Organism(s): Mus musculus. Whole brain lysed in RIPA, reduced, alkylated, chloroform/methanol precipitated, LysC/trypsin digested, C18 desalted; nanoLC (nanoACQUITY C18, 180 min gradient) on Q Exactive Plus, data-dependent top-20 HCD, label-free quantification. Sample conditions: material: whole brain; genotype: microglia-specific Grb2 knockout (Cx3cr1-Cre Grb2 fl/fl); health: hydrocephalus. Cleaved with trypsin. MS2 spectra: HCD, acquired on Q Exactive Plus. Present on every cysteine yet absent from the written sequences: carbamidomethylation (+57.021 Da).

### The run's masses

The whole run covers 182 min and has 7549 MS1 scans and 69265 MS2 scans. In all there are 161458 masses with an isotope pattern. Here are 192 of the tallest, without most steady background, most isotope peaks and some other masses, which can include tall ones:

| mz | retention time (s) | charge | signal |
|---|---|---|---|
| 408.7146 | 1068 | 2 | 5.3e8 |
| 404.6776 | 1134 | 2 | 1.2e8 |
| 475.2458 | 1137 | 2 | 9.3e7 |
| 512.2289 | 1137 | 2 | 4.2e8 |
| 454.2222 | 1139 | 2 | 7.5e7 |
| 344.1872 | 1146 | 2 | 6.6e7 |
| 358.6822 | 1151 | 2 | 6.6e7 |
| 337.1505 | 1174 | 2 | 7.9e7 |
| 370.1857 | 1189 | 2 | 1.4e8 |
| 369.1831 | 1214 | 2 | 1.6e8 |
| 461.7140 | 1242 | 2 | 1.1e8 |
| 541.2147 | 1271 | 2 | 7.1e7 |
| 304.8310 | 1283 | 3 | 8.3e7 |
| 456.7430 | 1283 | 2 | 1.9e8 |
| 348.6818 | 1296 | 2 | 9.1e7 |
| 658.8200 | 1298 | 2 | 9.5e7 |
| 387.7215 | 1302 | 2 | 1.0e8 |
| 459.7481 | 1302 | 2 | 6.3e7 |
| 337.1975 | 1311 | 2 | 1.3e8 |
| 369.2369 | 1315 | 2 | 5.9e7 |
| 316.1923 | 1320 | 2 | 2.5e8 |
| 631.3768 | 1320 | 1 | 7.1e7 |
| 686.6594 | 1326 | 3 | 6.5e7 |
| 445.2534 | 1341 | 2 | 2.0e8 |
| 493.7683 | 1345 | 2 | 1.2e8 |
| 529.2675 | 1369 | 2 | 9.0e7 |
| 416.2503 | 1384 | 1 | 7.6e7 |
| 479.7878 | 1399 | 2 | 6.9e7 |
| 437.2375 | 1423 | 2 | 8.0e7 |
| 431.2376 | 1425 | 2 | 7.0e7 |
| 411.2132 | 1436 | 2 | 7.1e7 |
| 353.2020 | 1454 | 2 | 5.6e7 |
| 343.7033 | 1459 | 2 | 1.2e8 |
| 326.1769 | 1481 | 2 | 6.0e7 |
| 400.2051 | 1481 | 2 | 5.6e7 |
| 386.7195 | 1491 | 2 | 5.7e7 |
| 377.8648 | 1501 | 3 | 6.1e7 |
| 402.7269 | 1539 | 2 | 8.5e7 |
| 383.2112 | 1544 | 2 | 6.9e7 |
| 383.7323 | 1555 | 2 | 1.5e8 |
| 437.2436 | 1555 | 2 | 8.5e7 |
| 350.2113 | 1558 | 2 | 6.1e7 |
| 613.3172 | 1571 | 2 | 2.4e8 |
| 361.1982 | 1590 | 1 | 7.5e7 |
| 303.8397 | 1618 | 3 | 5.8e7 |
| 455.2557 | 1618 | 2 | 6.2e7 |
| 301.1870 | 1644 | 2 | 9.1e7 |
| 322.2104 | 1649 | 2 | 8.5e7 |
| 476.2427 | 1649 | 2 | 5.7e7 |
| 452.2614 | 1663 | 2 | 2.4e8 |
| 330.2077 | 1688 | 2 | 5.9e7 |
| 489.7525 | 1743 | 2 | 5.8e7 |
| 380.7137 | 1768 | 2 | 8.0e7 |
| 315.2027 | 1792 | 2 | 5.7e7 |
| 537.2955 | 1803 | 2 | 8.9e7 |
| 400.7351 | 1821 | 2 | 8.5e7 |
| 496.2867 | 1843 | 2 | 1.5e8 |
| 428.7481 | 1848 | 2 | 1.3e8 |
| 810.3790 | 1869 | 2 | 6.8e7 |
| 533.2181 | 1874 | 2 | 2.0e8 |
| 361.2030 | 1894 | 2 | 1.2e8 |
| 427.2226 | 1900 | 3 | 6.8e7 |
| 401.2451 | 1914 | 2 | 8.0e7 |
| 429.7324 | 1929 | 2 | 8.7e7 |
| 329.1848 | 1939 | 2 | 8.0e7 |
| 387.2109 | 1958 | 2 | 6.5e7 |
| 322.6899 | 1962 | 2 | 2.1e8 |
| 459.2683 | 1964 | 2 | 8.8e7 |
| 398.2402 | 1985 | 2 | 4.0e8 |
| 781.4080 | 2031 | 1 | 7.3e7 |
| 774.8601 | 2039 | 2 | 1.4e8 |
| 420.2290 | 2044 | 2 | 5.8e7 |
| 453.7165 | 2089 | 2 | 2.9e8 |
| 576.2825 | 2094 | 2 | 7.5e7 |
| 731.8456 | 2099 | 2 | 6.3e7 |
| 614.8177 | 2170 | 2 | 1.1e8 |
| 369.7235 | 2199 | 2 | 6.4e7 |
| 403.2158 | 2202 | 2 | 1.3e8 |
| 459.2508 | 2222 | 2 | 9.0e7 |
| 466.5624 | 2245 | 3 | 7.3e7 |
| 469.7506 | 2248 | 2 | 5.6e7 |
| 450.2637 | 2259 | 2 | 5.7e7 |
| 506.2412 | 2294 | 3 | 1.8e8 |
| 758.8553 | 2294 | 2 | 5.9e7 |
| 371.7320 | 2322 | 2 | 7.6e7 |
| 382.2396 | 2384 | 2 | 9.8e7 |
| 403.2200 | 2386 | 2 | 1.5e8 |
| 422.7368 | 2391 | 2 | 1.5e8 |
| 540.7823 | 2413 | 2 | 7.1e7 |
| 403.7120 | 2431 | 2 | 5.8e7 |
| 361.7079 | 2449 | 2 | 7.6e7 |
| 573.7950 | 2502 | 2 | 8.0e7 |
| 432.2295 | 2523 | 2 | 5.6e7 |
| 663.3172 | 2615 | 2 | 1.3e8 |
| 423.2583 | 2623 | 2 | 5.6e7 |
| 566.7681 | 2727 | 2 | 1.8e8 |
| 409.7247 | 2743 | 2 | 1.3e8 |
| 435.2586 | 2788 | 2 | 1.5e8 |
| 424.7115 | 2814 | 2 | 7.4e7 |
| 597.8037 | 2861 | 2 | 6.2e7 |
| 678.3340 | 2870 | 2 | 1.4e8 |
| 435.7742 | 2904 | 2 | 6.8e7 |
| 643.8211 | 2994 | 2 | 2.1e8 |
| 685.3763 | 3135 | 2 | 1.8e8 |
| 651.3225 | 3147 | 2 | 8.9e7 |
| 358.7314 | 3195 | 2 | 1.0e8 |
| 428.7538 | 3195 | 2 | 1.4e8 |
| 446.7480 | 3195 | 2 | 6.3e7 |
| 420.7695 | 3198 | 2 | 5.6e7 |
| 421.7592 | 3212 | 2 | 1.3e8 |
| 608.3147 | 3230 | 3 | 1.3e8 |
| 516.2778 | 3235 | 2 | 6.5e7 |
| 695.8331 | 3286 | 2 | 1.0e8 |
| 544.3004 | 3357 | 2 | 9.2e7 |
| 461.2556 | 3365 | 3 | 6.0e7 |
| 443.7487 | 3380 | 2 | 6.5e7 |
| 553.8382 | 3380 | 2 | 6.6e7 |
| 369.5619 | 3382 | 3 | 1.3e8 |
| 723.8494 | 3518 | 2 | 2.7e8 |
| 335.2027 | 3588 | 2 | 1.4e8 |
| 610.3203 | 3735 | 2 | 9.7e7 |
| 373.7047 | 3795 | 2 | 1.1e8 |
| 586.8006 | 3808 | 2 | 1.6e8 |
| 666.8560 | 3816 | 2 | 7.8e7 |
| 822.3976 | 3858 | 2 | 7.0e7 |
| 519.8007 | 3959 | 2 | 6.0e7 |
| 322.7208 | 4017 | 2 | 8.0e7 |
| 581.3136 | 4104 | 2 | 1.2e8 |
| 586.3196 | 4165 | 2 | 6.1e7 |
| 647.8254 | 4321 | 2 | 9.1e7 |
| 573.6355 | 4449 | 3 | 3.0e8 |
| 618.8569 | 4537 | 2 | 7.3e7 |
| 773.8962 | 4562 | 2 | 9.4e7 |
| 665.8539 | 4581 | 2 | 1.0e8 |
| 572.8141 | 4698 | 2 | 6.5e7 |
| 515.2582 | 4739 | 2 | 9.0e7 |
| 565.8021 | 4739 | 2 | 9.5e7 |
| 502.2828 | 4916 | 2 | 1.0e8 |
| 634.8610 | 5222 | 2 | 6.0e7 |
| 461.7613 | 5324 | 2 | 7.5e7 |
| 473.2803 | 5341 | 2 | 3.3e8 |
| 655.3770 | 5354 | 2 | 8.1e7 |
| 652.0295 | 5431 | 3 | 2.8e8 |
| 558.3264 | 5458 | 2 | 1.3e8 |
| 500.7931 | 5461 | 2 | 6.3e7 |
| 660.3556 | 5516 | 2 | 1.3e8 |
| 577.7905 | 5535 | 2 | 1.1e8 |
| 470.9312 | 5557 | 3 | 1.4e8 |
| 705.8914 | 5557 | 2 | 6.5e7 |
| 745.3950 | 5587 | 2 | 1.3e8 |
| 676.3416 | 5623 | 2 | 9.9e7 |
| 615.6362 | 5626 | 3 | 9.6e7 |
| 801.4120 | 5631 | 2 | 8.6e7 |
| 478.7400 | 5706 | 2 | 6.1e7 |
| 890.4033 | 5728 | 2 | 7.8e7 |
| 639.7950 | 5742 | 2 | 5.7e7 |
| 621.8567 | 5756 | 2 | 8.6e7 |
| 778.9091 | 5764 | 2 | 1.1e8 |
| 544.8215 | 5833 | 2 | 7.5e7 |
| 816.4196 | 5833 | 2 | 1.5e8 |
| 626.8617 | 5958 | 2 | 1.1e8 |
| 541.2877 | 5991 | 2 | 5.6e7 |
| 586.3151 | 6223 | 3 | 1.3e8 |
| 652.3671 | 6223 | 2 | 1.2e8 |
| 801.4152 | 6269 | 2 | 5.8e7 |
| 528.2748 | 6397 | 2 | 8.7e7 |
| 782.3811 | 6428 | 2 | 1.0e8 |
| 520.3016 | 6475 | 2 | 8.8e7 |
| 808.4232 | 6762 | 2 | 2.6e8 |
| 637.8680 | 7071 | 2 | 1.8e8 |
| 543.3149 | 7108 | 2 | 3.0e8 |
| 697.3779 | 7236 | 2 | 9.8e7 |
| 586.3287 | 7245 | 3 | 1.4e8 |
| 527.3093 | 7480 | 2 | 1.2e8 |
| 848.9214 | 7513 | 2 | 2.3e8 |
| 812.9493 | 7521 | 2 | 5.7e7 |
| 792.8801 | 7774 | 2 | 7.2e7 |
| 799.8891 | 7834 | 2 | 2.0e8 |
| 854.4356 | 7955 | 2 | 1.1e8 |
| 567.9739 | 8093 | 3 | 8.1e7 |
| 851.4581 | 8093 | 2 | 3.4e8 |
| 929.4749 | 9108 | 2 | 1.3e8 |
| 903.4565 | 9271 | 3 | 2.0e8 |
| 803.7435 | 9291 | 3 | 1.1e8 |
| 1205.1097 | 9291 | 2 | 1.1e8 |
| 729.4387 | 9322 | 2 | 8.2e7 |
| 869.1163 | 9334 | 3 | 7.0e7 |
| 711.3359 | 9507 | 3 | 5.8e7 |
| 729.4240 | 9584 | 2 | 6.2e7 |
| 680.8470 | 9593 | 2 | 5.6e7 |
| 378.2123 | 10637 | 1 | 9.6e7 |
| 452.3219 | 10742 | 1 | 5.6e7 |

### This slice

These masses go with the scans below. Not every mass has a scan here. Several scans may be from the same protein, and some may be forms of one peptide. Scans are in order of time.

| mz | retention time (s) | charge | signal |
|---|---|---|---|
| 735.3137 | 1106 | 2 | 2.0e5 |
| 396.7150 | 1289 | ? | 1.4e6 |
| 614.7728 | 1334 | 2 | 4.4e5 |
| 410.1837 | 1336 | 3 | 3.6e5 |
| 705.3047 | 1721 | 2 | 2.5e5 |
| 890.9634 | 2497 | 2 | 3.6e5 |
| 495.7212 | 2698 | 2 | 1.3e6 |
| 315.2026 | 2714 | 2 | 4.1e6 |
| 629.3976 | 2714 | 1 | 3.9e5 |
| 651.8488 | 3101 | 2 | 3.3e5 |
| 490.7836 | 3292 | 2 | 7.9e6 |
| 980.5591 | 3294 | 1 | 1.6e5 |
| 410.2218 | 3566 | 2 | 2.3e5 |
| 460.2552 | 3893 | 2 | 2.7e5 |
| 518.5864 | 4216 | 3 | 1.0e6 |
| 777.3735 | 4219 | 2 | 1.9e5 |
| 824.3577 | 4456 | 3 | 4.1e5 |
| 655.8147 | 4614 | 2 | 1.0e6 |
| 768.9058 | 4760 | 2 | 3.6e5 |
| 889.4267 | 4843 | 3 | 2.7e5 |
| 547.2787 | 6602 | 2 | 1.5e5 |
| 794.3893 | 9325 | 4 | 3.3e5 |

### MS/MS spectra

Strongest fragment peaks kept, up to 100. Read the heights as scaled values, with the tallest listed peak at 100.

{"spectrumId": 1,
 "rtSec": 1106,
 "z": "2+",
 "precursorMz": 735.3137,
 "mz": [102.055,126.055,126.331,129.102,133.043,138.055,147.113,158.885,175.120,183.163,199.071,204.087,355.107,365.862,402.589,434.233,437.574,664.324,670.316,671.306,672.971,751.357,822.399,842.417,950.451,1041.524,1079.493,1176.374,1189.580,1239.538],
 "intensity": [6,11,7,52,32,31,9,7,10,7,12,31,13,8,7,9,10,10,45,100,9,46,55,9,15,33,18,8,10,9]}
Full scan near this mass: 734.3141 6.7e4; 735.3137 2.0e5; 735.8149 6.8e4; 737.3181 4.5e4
Match: ETCEQASTESATR
Assignment confidence: 0.99
Competing matches: -
Matched peaks: 102.055 -> a1+; 133.043 -> immonium C(cam); 175.120 -> y1+; 434.233 -> y4+; 664.324 -> y6+; 751.357 -> y7+; 822.399 -> y8+; 950.451 -> y9+; 1079.493 -> y10+; 1239.538 -> y11+

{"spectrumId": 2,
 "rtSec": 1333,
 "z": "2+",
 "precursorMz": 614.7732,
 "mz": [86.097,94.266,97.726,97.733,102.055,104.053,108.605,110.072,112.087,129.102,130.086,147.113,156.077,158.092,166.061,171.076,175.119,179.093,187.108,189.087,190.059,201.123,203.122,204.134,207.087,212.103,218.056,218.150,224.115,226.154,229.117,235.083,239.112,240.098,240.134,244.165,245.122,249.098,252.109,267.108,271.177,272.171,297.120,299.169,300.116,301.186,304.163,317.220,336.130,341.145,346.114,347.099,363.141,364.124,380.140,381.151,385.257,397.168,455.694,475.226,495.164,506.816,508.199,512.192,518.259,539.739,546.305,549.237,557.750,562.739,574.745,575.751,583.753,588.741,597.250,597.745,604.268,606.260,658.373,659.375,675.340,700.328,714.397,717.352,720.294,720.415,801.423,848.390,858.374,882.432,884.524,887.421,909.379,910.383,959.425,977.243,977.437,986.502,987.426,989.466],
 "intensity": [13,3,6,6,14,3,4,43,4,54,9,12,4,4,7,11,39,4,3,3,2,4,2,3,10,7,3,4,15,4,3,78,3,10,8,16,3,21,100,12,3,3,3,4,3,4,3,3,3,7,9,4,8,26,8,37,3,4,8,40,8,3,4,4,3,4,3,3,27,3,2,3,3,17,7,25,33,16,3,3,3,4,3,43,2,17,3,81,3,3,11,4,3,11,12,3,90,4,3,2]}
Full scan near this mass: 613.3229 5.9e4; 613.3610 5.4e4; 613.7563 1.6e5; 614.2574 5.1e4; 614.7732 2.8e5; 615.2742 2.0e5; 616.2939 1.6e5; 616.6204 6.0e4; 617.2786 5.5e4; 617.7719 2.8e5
Match: NHEMLEGNER
Assignment confidence: 0.99
Competing matches: -
Matched peaks: 86.097 -> immonium L/I; 102.055 -> immonium E; 104.053 -> immonium M; 110.072 -> immonium H; 112.087 -> immonium R-NH3; 158.092 -> y1-NH3+; 175.119 -> y1+; 224.115 -> a2+; 235.083 -> b2-NH3+; 239.112 -> HE-CO internal; 249.098 -> HE-H2O internal; 252.109 -> b2+; 267.108 -> HE internal; 304.163 -> y2+; 363.141 -> b3-H2O+; 364.124 -> b3-NH3+; 381.151 -> b3+; 397.168 -> b7-H2O++; 475.226 -> y4+; 495.164 -> b4-NH3+; 512.192 -> b4+; 549.237 -> y9-NH3++; 557.750 -> y9++; 604.268 -> y5+; 606.260 -> precursor-NH3++; 700.328 -> y6-NH3+; 717.352 -> y6+; 848.390 -> y7+; 959.425 -> y8-H2O+; 977.437 -> y8+

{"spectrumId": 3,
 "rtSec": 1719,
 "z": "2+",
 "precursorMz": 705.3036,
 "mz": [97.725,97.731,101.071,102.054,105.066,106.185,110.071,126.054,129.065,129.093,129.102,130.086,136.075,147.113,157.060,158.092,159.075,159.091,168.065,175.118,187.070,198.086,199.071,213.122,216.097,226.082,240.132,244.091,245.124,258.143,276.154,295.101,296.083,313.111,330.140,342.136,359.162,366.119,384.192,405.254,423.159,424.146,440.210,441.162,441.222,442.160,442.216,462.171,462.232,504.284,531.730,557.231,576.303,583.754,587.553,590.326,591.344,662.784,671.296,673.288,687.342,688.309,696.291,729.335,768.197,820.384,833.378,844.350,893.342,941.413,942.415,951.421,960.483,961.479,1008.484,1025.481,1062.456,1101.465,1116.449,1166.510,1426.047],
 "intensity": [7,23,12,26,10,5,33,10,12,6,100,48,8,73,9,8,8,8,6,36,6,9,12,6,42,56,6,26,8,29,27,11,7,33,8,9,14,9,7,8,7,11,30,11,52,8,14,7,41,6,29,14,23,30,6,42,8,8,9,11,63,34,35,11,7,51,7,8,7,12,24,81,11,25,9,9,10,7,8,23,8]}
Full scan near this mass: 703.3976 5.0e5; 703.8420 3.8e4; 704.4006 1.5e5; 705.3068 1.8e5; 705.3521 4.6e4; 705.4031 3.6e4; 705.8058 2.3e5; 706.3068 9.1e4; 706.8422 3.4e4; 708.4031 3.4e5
Match: ENSQMDDKWEK
Assignment confidence: 0.99
Competing matches: -
Matched peaks: 101.071 -> immonium Q; 102.054 -> a1+; 129.102 -> y1-H2O+; 130.086 -> y1-NH3+; 147.113 -> y1+; 159.091 -> immonium W; 216.097 -> a2+; 226.082 -> b2-H2O+; 244.091 -> b2+; 258.143 -> y2-H2O+; 276.154 -> y2+; 313.111 -> b3-H2O+; 330.140 -> NSQ internal; 442.160 -> b4-NH3+; 462.232 -> y3+; 531.730 -> y8-NH3++; 583.754 -> y9++; 590.326 -> y4+; 687.342 -> y5-H2O+; 696.291 -> precursor-H2O++; 820.384 -> y6+; 951.421 -> y7+; 1062.456 -> y8-NH3+; 1116.449 -> b9-H2O+; 1166.510 -> y9+

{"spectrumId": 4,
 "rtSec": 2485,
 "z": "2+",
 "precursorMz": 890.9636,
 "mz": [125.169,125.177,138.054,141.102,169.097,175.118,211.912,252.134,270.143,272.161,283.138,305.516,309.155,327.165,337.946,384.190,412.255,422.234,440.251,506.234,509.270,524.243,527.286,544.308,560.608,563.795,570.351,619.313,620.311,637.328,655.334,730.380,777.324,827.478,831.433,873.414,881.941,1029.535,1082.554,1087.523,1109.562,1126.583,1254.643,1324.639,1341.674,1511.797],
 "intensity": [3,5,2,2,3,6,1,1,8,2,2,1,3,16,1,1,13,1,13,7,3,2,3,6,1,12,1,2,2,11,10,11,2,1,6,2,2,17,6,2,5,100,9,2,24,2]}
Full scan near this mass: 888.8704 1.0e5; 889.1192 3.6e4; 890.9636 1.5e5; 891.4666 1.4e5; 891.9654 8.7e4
Match: PATGISQPPTTPTGQATR
Assignment confidence: 0.99
Competing matches: -
Matched peaks: 141.102 -> a2+; 169.097 -> b2+; 175.118 -> y1+; 252.134 -> b3-H2O+; 270.143 -> b3+; 272.161 -> TGI internal; 309.155 -> b4-H2O+; 327.165 -> b4+; 384.190 -> PTGQ internal; 412.255 -> a5+; 422.234 -> b5-H2O+; 440.251 -> b5+; 509.270 -> b6-H2O+; 527.286 -> b6+; 563.795 -> y11++; 619.313 -> y12-NH3++; 637.328 -> b7-H2O+; 655.334 -> b7+; 730.380 -> y7+; 831.433 -> y8+; 1029.535 -> y10+; 1109.562 -> y11-NH3+; 1126.583 -> y11+; 1254.643 -> y12+; 1324.639 -> y13-NH3+; 1341.674 -> y13+; 1511.797 -> y15+

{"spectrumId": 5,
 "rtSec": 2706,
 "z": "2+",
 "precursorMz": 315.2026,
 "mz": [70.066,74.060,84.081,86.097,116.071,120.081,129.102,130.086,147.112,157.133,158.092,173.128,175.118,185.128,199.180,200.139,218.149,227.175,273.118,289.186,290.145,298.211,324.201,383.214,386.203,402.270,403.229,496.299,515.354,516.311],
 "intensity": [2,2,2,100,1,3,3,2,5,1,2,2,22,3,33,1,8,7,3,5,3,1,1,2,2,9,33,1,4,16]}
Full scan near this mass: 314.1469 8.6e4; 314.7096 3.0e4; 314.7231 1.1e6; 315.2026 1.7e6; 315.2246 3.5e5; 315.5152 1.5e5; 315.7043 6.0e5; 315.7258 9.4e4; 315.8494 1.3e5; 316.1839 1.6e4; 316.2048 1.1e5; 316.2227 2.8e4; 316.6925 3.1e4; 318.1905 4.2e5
Match: ILAAGGK
Assignment confidence: 0.95
Competing matches: -
Matched peaks: 84.081 -> immonium K-NH3; 86.097 -> immonium L/I; 129.102 -> y1-H2O+; 130.086 -> y1-NH3+; 147.112 -> y1+; 157.133 -> LA-CO internal; 185.128 -> LA internal; 199.180 -> a2+; 227.175 -> b2+; 298.211 -> b3+; 386.203 -> y5-NH3+; 403.229 -> y5+; 516.311 -> y6+

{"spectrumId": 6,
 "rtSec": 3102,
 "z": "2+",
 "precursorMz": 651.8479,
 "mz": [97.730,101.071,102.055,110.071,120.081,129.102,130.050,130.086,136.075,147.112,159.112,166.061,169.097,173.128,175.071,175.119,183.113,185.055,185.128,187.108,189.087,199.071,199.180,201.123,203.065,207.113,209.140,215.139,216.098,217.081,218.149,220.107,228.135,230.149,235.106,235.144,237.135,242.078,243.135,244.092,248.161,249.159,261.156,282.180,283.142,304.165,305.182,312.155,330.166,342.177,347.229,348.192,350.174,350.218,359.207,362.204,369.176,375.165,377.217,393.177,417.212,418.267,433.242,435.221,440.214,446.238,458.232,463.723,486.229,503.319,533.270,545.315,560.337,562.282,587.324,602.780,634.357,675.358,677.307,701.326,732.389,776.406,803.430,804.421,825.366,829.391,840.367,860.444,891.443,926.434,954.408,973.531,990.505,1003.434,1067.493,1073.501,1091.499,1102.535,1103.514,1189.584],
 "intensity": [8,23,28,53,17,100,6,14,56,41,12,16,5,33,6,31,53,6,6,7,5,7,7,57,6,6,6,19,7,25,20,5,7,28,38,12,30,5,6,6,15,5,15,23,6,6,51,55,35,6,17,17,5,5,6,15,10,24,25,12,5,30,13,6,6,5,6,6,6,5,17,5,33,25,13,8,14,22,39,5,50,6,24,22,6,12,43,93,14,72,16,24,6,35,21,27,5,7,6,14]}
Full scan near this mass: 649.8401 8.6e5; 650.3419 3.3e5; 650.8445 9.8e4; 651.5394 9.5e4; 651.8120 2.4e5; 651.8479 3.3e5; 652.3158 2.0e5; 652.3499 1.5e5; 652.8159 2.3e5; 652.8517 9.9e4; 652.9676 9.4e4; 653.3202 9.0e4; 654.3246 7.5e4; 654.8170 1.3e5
Match: ISELGAGN[Deamidated]GGVVTK
Assignment confidence: 0.98
Competing matches: -
Matched peaks: 102.055 -> immonium E; 129.102 -> y1-H2O+; 130.086 -> y1-NH3+; 147.112 -> y1+; 173.128 -> a2+; 183.113 -> b2-H2O+; 201.123 -> b2+; 230.149 -> y2-H2O+; 244.092 -> AGN[Deamidated] internal; 248.161 -> y2+; 312.155 -> b3-H2O+; 330.166 -> b3+; 347.229 -> y3+; 503.319 -> y5+; 560.337 -> y6+; 675.358 -> y7+; 732.389 -> y8+; 803.430 -> y9+; 840.367 -> b10-NH3+; 860.444 -> y10+; 973.531 -> y11+

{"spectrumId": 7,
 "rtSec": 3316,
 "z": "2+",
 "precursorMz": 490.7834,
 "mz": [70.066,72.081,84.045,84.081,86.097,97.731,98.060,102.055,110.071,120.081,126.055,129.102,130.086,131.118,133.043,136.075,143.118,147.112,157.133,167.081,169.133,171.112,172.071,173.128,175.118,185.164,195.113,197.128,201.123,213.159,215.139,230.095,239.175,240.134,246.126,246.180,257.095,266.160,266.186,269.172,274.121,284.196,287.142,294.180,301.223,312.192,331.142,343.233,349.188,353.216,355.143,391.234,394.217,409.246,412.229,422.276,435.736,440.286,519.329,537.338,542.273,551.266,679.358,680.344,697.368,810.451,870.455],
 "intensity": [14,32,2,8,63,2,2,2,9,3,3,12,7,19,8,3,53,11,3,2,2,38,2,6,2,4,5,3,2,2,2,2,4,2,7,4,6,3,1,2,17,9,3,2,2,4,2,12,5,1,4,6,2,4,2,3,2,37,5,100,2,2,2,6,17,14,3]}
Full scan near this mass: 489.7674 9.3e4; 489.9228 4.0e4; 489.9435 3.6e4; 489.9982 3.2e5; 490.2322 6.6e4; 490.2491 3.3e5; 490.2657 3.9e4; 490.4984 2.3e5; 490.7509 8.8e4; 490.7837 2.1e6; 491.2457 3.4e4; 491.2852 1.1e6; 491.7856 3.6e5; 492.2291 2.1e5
Match: AVLCPPPVK
Assignment confidence: 0.99
Competing matches: -
Matched peaks: 70.066 -> immonium P; 72.081 -> immonium V; 84.081 -> immonium K-NH3; 86.097 -> immonium L/I; 129.102 -> y1-H2O+; 130.086 -> y1-NH3+; 133.043 -> immonium C(cam); 143.118 -> a2+; 147.112 -> y1+; 169.133 -> PV-CO internal; 171.112 -> b2+; 185.164 -> VL-CO internal; 195.113 -> PP internal; 197.128 -> PV internal; 213.159 -> VL internal; 246.126 -> LC-CO internal; 246.180 -> y2+; 266.186 -> b3-H2O+; 269.172 -> y5++; 274.121 -> LC internal; 284.196 -> b3+; 294.180 -> PPV internal; 343.233 -> y3+; 349.188 -> y6++; 355.143 -> CPP internal; 391.234 -> PPPV internal; 422.276 -> y4-H2O+; 440.286 -> y4+; 537.338 -> y5+; 680.344 -> y6-NH3+; 697.368 -> y6+; 810.451 -> y7+

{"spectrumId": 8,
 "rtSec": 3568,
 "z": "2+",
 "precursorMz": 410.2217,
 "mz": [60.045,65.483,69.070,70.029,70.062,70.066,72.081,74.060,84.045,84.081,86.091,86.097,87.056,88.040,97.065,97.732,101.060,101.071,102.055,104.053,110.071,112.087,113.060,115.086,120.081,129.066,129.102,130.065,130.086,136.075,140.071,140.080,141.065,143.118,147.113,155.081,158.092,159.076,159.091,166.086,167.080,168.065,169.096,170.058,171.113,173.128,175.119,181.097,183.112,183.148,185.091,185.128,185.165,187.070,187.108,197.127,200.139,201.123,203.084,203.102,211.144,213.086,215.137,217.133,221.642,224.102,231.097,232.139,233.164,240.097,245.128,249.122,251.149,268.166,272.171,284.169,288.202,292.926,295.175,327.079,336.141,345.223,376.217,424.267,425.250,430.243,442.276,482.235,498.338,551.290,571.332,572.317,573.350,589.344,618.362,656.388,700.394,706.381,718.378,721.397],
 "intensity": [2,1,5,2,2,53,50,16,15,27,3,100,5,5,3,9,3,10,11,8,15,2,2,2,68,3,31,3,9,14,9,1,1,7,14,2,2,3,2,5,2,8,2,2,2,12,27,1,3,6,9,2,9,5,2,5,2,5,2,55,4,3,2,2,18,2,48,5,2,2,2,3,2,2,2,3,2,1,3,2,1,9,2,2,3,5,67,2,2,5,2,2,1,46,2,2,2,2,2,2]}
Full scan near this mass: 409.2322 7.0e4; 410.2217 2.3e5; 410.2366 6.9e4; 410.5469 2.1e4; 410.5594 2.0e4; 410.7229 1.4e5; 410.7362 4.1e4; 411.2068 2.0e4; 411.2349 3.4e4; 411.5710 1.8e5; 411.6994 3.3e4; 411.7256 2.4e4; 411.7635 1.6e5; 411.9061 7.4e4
Match: TEFPLGR
Assignment confidence: 0.99
Competing matches: -
Matched peaks: 70.066 -> immonium P; 74.060 -> a1+; 84.045 -> immonium E-H2O; 86.097 -> immonium L/I; 102.055 -> immonium E; 112.087 -> immonium R-NH3; 120.081 -> immonium F; 143.118 -> LG-CO internal; 158.092 -> y1-NH3+; 171.113 -> LG internal; 175.119 -> y1+; 183.148 -> PL-CO internal; 203.102 -> a2+; 211.144 -> PL internal; 213.086 -> b2-H2O+; 217.133 -> FP-CO internal; 221.642 -> y4++; 231.097 -> b2+; 232.139 -> y2+; 245.128 -> FP internal; 268.166 -> PLG internal; 295.175 -> y5++; 345.223 -> y3+; 424.267 -> y4-H2O+; 425.250 -> y4-NH3+; 442.276 -> y4+; 572.317 -> y5-NH3+; 589.344 -> y5+

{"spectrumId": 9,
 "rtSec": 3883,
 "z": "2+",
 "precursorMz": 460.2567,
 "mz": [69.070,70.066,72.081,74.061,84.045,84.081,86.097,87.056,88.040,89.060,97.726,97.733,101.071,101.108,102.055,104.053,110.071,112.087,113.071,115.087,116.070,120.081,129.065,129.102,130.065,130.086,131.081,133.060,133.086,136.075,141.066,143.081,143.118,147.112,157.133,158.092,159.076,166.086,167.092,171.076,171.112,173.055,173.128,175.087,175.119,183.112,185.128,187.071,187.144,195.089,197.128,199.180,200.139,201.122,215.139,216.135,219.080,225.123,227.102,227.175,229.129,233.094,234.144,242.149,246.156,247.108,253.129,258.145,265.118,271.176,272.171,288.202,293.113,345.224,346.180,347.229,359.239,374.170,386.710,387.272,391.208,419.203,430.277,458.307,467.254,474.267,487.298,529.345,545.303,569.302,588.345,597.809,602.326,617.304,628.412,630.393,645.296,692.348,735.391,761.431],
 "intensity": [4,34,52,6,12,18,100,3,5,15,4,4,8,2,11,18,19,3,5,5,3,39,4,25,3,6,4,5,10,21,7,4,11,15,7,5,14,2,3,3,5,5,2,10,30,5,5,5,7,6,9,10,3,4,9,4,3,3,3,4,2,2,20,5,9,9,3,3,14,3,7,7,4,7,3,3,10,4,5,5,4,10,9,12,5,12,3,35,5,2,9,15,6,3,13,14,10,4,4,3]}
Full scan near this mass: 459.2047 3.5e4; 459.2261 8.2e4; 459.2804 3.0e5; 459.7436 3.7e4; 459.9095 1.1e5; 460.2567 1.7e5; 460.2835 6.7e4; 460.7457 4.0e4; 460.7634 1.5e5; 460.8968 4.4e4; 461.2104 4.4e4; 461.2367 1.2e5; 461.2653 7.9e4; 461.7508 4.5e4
Match: GTMTGLALR
Assignment confidence: 0.85
Competing matches: something unlisted (0.15)
Matched peaks: 74.061 -> immonium T; 86.097 -> immonium L/I; 104.053 -> immonium M; 112.087 -> immonium R-NH3; 131.081 -> a2+; 141.066 -> b2-H2O+; 158.092 -> y1-NH3+; 159.076 -> b2+; 175.119 -> y1+; 242.149 -> GLA internal; 271.176 -> y2-NH3+; 288.202 -> y2+; 359.239 -> y3+; 529.345 -> y5+; 630.393 -> y6+; 761.431 -> y7+

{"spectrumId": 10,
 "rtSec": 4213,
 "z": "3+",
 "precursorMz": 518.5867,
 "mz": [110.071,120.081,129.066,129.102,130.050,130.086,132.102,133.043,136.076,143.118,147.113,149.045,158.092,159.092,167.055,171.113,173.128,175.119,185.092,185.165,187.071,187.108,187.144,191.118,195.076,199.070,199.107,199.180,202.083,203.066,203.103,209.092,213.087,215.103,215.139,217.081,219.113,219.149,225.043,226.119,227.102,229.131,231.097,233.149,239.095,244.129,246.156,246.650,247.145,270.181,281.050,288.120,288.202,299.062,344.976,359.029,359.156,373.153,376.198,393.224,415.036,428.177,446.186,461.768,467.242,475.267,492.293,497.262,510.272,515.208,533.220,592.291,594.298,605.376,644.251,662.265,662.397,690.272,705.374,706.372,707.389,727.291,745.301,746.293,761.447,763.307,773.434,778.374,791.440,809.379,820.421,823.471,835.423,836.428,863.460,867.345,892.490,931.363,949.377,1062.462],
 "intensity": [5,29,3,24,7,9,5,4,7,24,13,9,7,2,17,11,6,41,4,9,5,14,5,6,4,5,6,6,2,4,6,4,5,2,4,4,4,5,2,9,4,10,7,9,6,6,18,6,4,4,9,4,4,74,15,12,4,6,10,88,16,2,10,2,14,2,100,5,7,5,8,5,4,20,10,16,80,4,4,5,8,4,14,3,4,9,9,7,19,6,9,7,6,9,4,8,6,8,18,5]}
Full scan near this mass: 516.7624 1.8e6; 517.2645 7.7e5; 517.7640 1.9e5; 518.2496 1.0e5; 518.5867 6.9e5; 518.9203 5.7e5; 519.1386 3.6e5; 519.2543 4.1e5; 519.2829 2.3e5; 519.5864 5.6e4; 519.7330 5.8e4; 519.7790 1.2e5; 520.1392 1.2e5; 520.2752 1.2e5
Match: DKSDSETEGLVFAR
Assignment confidence: 0.95
Competing matches: -
Matched peaks: 120.081 -> immonium F; 143.118 -> GL-CO internal; 158.092 -> y1-NH3+; 171.113 -> GL internal; 175.119 -> y1+; 187.071 -> EG internal; 191.118 -> FA-CO internal; 199.070 -> SE-H2O internal; 203.066 -> SD internal; 203.103 -> ET-CO internal; 213.087 -> ET-H2O internal; 217.081 -> SE internal; 219.113 -> FA internal; 219.149 -> VF-CO internal; 226.119 -> b2-H2O+; 227.102 -> b2-NH3+; 229.131 -> y2-NH3+; 231.097 -> ET internal; 244.129 -> b2+; 246.156 -> y2+; 246.650 -> y4++; 247.145 -> VF internal; 270.181 -> GLV internal; 288.120 -> TEG internal; 373.153 -> b7-H2O++; 376.198 -> y3-NH3+; 393.224 -> y3+; 428.177 -> b4-H2O+; 446.186 -> b4+; 475.267 -> y4-NH3+; 492.293 -> y4+; 515.208 -> b5-H2O+; 533.220 -> b5+; 605.376 -> y5+; 644.251 -> b6-H2O+; 662.265 -> b6+; 662.397 -> y6+; 745.301 -> b7-H2O+; 763.307 -> b7+; 773.434 -> y7-H2O+; 791.440 -> y7+; 892.490 -> y8+; 931.363 -> b9-H2O+; 949.377 -> b9+; 1062.462 -> b10+

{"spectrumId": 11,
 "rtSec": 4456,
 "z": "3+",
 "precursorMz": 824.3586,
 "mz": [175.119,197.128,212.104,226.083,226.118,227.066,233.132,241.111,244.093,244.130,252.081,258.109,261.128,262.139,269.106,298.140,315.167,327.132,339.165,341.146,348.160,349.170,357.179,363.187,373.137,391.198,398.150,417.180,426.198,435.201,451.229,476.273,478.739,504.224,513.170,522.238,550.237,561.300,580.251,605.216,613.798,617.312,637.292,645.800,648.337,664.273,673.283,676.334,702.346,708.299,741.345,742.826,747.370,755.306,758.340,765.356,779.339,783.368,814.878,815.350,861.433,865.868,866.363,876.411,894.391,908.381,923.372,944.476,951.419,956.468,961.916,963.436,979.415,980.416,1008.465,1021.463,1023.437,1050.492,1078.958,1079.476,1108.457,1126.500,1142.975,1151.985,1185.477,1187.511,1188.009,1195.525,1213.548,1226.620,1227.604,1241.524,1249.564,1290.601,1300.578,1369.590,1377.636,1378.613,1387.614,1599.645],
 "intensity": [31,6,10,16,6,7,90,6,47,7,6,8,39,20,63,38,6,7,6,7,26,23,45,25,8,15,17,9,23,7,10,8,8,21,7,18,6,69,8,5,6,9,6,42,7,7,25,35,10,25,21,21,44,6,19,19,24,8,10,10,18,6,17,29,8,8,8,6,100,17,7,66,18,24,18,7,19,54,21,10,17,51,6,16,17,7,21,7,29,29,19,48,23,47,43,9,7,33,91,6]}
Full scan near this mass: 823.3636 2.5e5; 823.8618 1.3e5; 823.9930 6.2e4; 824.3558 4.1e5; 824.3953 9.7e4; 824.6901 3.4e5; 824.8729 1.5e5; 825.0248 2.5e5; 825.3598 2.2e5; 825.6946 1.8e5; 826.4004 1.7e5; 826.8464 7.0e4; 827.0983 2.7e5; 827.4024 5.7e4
Match: PAEQSLDMDDKDYSEADGLSER
Assignment confidence: 0.99
Competing matches: -
Matched peaks: 175.119 -> y1+; 244.093 -> ADG internal; 244.130 -> y4-NH3++; 298.140 -> b3+; 357.179 -> ADGL internal; 373.137 -> EADG internal; 391.198 -> y3+; 426.198 -> b4+; 561.300 -> y5+; 664.273 -> b12-H2O++; 673.283 -> b12++; 676.334 -> y6+; 741.345 -> b7+; 742.826 -> y13++; 747.370 -> y7+; 865.868 -> y15++; 876.411 -> y8+; 923.372 -> y16++; 963.436 -> y9+; 1023.437 -> y18++; 1078.958 -> y19-NH3++; 1126.500 -> y10+; 1142.975 -> y20-H2O++; 1151.985 -> y20++; 1187.511 -> y21++; 1241.524 -> y11+; 1599.645 -> y14+

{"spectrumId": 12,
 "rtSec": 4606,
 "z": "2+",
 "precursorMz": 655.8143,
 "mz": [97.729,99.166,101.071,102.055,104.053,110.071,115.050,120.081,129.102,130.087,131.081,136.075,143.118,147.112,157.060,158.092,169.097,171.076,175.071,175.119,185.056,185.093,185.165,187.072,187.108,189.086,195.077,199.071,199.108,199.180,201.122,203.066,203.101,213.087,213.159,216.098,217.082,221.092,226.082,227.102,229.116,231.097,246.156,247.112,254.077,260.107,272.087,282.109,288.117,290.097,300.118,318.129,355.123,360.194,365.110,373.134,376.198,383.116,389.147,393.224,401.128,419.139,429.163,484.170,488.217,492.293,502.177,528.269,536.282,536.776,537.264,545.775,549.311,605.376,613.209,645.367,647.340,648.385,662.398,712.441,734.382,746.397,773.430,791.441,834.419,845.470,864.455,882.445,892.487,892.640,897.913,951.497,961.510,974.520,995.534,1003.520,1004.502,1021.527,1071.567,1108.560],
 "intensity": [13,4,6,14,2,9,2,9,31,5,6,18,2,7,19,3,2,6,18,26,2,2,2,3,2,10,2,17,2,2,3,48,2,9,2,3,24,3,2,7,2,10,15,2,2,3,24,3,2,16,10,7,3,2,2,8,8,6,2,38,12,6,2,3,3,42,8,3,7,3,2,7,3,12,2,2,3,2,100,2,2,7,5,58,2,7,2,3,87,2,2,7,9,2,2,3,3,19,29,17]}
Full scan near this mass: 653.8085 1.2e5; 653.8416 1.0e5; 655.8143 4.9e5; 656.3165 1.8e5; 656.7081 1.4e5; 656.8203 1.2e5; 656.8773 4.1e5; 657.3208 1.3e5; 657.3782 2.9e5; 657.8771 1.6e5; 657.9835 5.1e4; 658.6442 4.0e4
Against scan 10, this peptide measures about 243.12 Da lighter. The peaks in common include scan 10's y1+, y2+, y3+, y4+, y5+, y6+, y7+ and y8+. Moved by the same mass: that scan's b4+ to 203.066 (b2+ here), b5+ to 290.097 (b3+ here), b6+ to 419.139 (b4+ here).
Match: SDSETEGLVFAR
Assignment confidence: 0.99
Competing matches: -
Matched peaks: 102.055 -> immonium E; 120.081 -> immonium F; 158.092 -> y1-NH3+; 175.071 -> a2+; 175.119 -> y1+; 185.056 -> b2-H2O+; 185.165 -> LV-CO internal; 187.072 -> EG internal; 189.086 -> SE-CO internal; 199.071 -> SE-H2O internal; 203.066 -> b2+; 203.101 -> ET-CO internal; 213.087 -> ET-H2O internal; 213.159 -> LV internal; 217.082 -> SE internal; 231.097 -> ET internal; 246.156 -> y2+; 272.087 -> b3-H2O+; 288.117 -> TEG internal; 290.097 -> b3+; 300.118 -> SET-H2O internal; 318.129 -> SET internal; 376.198 -> y3-NH3+; 393.224 -> y3+; 401.128 -> b4-H2O+; 419.139 -> b4+; 492.293 -> y4+; 502.177 -> b5-H2O+; 545.775 -> y10-H2O++; 605.376 -> y5+; 645.367 -> y6-NH3+; 662.398 -> y6+; 773.430 -> y7-H2O+; 791.441 -> y7+; 892.487 -> y8+; 1003.520 -> y9-H2O+; 1004.502 -> y9-NH3+; 1021.527 -> y9+; 1108.560 -> y10+
Likely interfering peptide: YGEPSEVFINR/2 at m/z 655.82, with 221.092 -> b2+; 549.311 -> y4+; 648.385 -> y5+; 864.455 -> y7+; 961.510 -> y8+

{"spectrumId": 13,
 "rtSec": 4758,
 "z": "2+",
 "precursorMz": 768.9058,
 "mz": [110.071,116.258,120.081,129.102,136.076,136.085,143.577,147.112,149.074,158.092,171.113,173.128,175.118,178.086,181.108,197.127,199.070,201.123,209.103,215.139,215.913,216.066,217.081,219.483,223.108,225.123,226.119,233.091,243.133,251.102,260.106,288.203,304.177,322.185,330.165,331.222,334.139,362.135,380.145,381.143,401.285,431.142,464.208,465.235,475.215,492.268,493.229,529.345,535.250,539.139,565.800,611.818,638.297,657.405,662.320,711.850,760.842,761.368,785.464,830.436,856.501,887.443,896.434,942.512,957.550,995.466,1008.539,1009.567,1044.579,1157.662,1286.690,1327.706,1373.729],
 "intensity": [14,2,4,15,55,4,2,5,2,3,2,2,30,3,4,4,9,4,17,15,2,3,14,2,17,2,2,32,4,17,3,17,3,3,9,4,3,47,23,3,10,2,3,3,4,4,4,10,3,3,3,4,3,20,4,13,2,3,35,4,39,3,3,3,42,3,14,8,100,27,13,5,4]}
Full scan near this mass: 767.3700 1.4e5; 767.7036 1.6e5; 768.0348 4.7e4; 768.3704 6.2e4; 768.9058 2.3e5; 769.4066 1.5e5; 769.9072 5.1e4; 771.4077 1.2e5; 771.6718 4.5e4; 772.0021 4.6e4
Match: YSELSTAQQQLIR
Assignment confidence: 0.99
Competing matches: -
Matched peaks: 136.076 -> immonium Y; 158.092 -> y1-NH3+; 173.128 -> LS-CO internal; 175.118 -> y1+; 199.070 -> SE-H2O internal; 201.123 -> LS internal; 215.139 -> EL-CO internal; 217.081 -> SE internal; 223.108 -> a2+; 225.123 -> EL-H2O internal; 233.091 -> b2-H2O+; 243.133 -> EL internal; 251.102 -> b2+; 288.203 -> y2+; 330.165 -> SEL internal; 362.135 -> b3-H2O+; 380.145 -> b3+; 401.285 -> y3+; 465.235 -> a4+; 475.215 -> b4-H2O+; 493.229 -> b4+; 529.345 -> y4+; 657.405 -> y5+; 785.464 -> y6+; 856.501 -> y7+; 957.550 -> y8+; 1044.579 -> y9+; 1157.662 -> y10+; 1373.729 -> y12+

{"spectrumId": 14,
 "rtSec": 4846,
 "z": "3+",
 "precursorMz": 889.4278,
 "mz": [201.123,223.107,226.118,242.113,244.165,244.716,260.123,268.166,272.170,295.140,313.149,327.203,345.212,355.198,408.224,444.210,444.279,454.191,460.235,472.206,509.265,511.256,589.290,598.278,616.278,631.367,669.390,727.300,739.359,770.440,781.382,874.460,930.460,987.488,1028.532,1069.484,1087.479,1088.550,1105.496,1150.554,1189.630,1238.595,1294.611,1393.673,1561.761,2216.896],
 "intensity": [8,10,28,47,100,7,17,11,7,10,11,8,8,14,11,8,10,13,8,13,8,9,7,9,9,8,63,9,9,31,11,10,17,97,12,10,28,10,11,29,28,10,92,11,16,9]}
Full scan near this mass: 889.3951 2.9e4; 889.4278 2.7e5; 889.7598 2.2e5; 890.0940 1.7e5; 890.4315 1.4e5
Match: TASISSSPSEGTPAVGSYGCTPQSLPK
Assignment confidence: 0.90
Competing matches: -
Matched peaks: 201.123 -> SI internal; 226.118 -> PQ internal; 242.113 -> b3-H2O+; 244.165 -> y2+; 260.123 -> b3+; 268.166 -> PAV internal; 295.140 -> PQS-H2O internal; 313.149 -> PQS internal; 355.198 -> b4-H2O+; 444.279 -> y4+; 460.235 -> b5+; 669.390 -> y6+; 770.440 -> y7+; 781.382 -> y15++; 930.460 -> y8+; 987.488 -> y9+; 1087.479 -> b12-H2O+; 1105.496 -> b12+; 1150.554 -> y10+; 1238.595 -> y25-H2O++; 1294.611 -> y12+; 1393.673 -> y13+; 1561.761 -> y15+

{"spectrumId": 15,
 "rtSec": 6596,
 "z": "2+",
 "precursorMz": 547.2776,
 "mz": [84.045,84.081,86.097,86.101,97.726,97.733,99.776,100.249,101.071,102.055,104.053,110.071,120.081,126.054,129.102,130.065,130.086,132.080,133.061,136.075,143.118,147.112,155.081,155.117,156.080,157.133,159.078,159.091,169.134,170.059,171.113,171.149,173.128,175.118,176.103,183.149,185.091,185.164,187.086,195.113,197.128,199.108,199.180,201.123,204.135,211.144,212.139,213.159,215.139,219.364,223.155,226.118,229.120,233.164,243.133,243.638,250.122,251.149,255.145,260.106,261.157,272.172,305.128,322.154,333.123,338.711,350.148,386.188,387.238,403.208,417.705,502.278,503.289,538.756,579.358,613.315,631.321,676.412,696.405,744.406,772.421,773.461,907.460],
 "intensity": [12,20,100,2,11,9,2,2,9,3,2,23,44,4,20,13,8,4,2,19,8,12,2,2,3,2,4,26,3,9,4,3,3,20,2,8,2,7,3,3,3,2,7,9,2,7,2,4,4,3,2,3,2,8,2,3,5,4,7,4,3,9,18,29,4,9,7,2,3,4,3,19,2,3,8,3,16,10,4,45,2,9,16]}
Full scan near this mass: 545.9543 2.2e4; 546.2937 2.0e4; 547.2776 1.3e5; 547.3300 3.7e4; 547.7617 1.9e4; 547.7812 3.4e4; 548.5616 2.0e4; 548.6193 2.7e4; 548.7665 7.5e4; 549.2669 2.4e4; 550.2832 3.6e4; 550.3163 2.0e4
Match: WYLEVMPR
Assignment confidence: 0.99
Competing matches: -
Matched peaks: 84.045 -> immonium E-H2O; 86.097 -> immonium L/I; 102.055 -> immonium E; 104.053 -> immonium M; 136.075 -> immonium Y; 159.091 -> immonium W; 175.118 -> y1+; 243.133 -> y4-NH3++; 255.145 -> y2-NH3+; 272.172 -> y2+; 322.154 -> a2+; 350.148 -> b2+; 386.188 -> y3-NH3+; 403.208 -> y3+; 502.278 -> y4+; 538.756 -> precursor-NH3++; 613.315 -> y5-H2O+; 631.321 -> y5+; 744.406 -> y6+; 907.460 -> y7+

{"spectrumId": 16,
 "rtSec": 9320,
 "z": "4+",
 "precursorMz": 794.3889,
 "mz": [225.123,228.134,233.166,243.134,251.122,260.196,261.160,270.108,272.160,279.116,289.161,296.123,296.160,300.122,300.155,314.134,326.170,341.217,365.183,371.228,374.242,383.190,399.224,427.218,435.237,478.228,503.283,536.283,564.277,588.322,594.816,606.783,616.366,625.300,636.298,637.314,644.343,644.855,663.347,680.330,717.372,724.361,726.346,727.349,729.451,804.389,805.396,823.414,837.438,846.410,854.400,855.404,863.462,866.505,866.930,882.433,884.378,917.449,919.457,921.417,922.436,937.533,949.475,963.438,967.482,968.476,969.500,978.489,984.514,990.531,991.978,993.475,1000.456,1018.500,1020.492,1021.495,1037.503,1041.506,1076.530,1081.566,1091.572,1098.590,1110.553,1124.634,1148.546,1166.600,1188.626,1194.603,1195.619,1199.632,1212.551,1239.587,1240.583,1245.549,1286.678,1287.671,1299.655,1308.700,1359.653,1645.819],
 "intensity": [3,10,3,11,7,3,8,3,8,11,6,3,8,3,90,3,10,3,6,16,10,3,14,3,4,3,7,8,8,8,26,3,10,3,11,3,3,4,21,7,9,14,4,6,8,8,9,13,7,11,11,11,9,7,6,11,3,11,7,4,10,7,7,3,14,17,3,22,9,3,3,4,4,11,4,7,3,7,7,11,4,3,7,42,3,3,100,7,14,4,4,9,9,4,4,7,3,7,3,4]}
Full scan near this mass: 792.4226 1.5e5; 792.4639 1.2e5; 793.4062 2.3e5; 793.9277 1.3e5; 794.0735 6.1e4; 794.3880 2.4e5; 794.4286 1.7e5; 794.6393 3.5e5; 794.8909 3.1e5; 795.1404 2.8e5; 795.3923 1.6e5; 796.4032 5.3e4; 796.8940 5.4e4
Match: EIASEPSELHVSYSPDFSTMTHLLENLK
Assignment confidence: 0.99
Competing matches: -
Matched peaks: 225.123 -> b2-H2O+; 243.134 -> b2+; 260.196 -> y2+; 296.160 -> b3-H2O+; 374.242 -> y3+; 383.190 -> b4-H2O+; 503.283 -> y4+; 616.366 -> y5+; 717.372 -> y12++; 729.451 -> y6+; 823.414 -> y14++; 866.505 -> y7+; 866.930 -> y15++; 882.433 -> y23+++; 991.978 -> y17++; 1041.506 -> y18++; 1081.566 -> y9-NH3+; 1098.590 -> y9+; 1166.600 -> y20++; 1199.632 -> y10+; 1286.678 -> y11+; 1645.819 -> y14+
Likely interfering peptide: GELVPLDTVLDM[Oxidation]LR/2 at m/z 793.93, with 300.155 -> b3+; 399.224 -> b4+; 435.237 -> y3+; 663.347 -> y5+; 863.462 -> y7+; 978.489 -> y8+; 1091.572 -> y9+; 1188.626 -> y10+; 1299.655 -> b12+

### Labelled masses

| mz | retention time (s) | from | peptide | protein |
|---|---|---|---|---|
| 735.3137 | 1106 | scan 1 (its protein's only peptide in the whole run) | ETCEQASTESATR | Dcaf6 (rests on one peptide) |
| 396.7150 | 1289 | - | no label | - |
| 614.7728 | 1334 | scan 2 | NHEMLEGNER | Gria2 |
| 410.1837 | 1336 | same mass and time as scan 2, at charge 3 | NHEMLEGNER | Gria2 |
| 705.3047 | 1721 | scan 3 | ENSQMDDKWEK | Vps35 |
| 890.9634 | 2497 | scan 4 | PATGISQPPTTPTGQATR | Larp1 |
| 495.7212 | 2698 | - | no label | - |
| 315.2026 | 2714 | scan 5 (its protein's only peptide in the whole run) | ILAAGGK | Tbc1d31 (rests on one peptide) |
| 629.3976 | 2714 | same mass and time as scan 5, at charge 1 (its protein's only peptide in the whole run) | ILAAGGK | Tbc1d31 (rests on one peptide) |
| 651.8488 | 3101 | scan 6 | ISELGAGN[Deamidated]GGVVTK | Map2k2 |
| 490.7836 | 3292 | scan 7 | AVLCPPPVK | Rac1 (or a close relative) |
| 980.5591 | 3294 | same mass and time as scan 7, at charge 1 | AVLCPPPVK | Rac1 (or a close relative) |
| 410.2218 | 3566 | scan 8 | TEFPLGR | Matn4 |
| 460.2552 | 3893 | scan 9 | GTMTGLALR | Matn4 |
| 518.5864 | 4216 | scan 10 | DKSDSETEGLVFAR | a variant or close relative of Epb41l1 |
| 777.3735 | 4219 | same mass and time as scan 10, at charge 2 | DKSDSETEGLVFAR | a variant or close relative of Epb41l1 |
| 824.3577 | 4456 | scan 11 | PAEQSLDMDDKDYSEADGLSER | Epb41l1 |
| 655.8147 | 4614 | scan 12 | SDSETEGLVFAR | a variant or close relative of Epb41l1 |
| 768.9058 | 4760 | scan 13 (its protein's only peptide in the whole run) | YSELSTAQQQLIR | Xpot (rests on one peptide) |
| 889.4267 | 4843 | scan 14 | TASISSSPSEGTPAVGSYGCTPQSLPK | Larp1 |
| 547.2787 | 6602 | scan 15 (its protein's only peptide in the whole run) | WYLEVMPR | Dgkg (rests on one peptide) |
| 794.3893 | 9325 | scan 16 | EIASEPSELHVSYSPDFSTMTHLLENLK | Matn4 |

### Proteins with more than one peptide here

- Scans 4 and 14: 2 peptides of La-related protein 1 (Larp1, Q6ZQ58). These scans cover residues 822-848 and 1038-1055 of its 1072 residues.
- Scans 8, 9 and 16: 3 peptides of Matrilin-4 (Matn4, O89029). These scans cover residues 438-444, 464-472 and 537-564 of its 624 residues.
- Scans 10, 11 and 12: 3 peptides of Band 4.1-like protein 1 (Epb41l1, Q9Z2H5) or of its close relatives.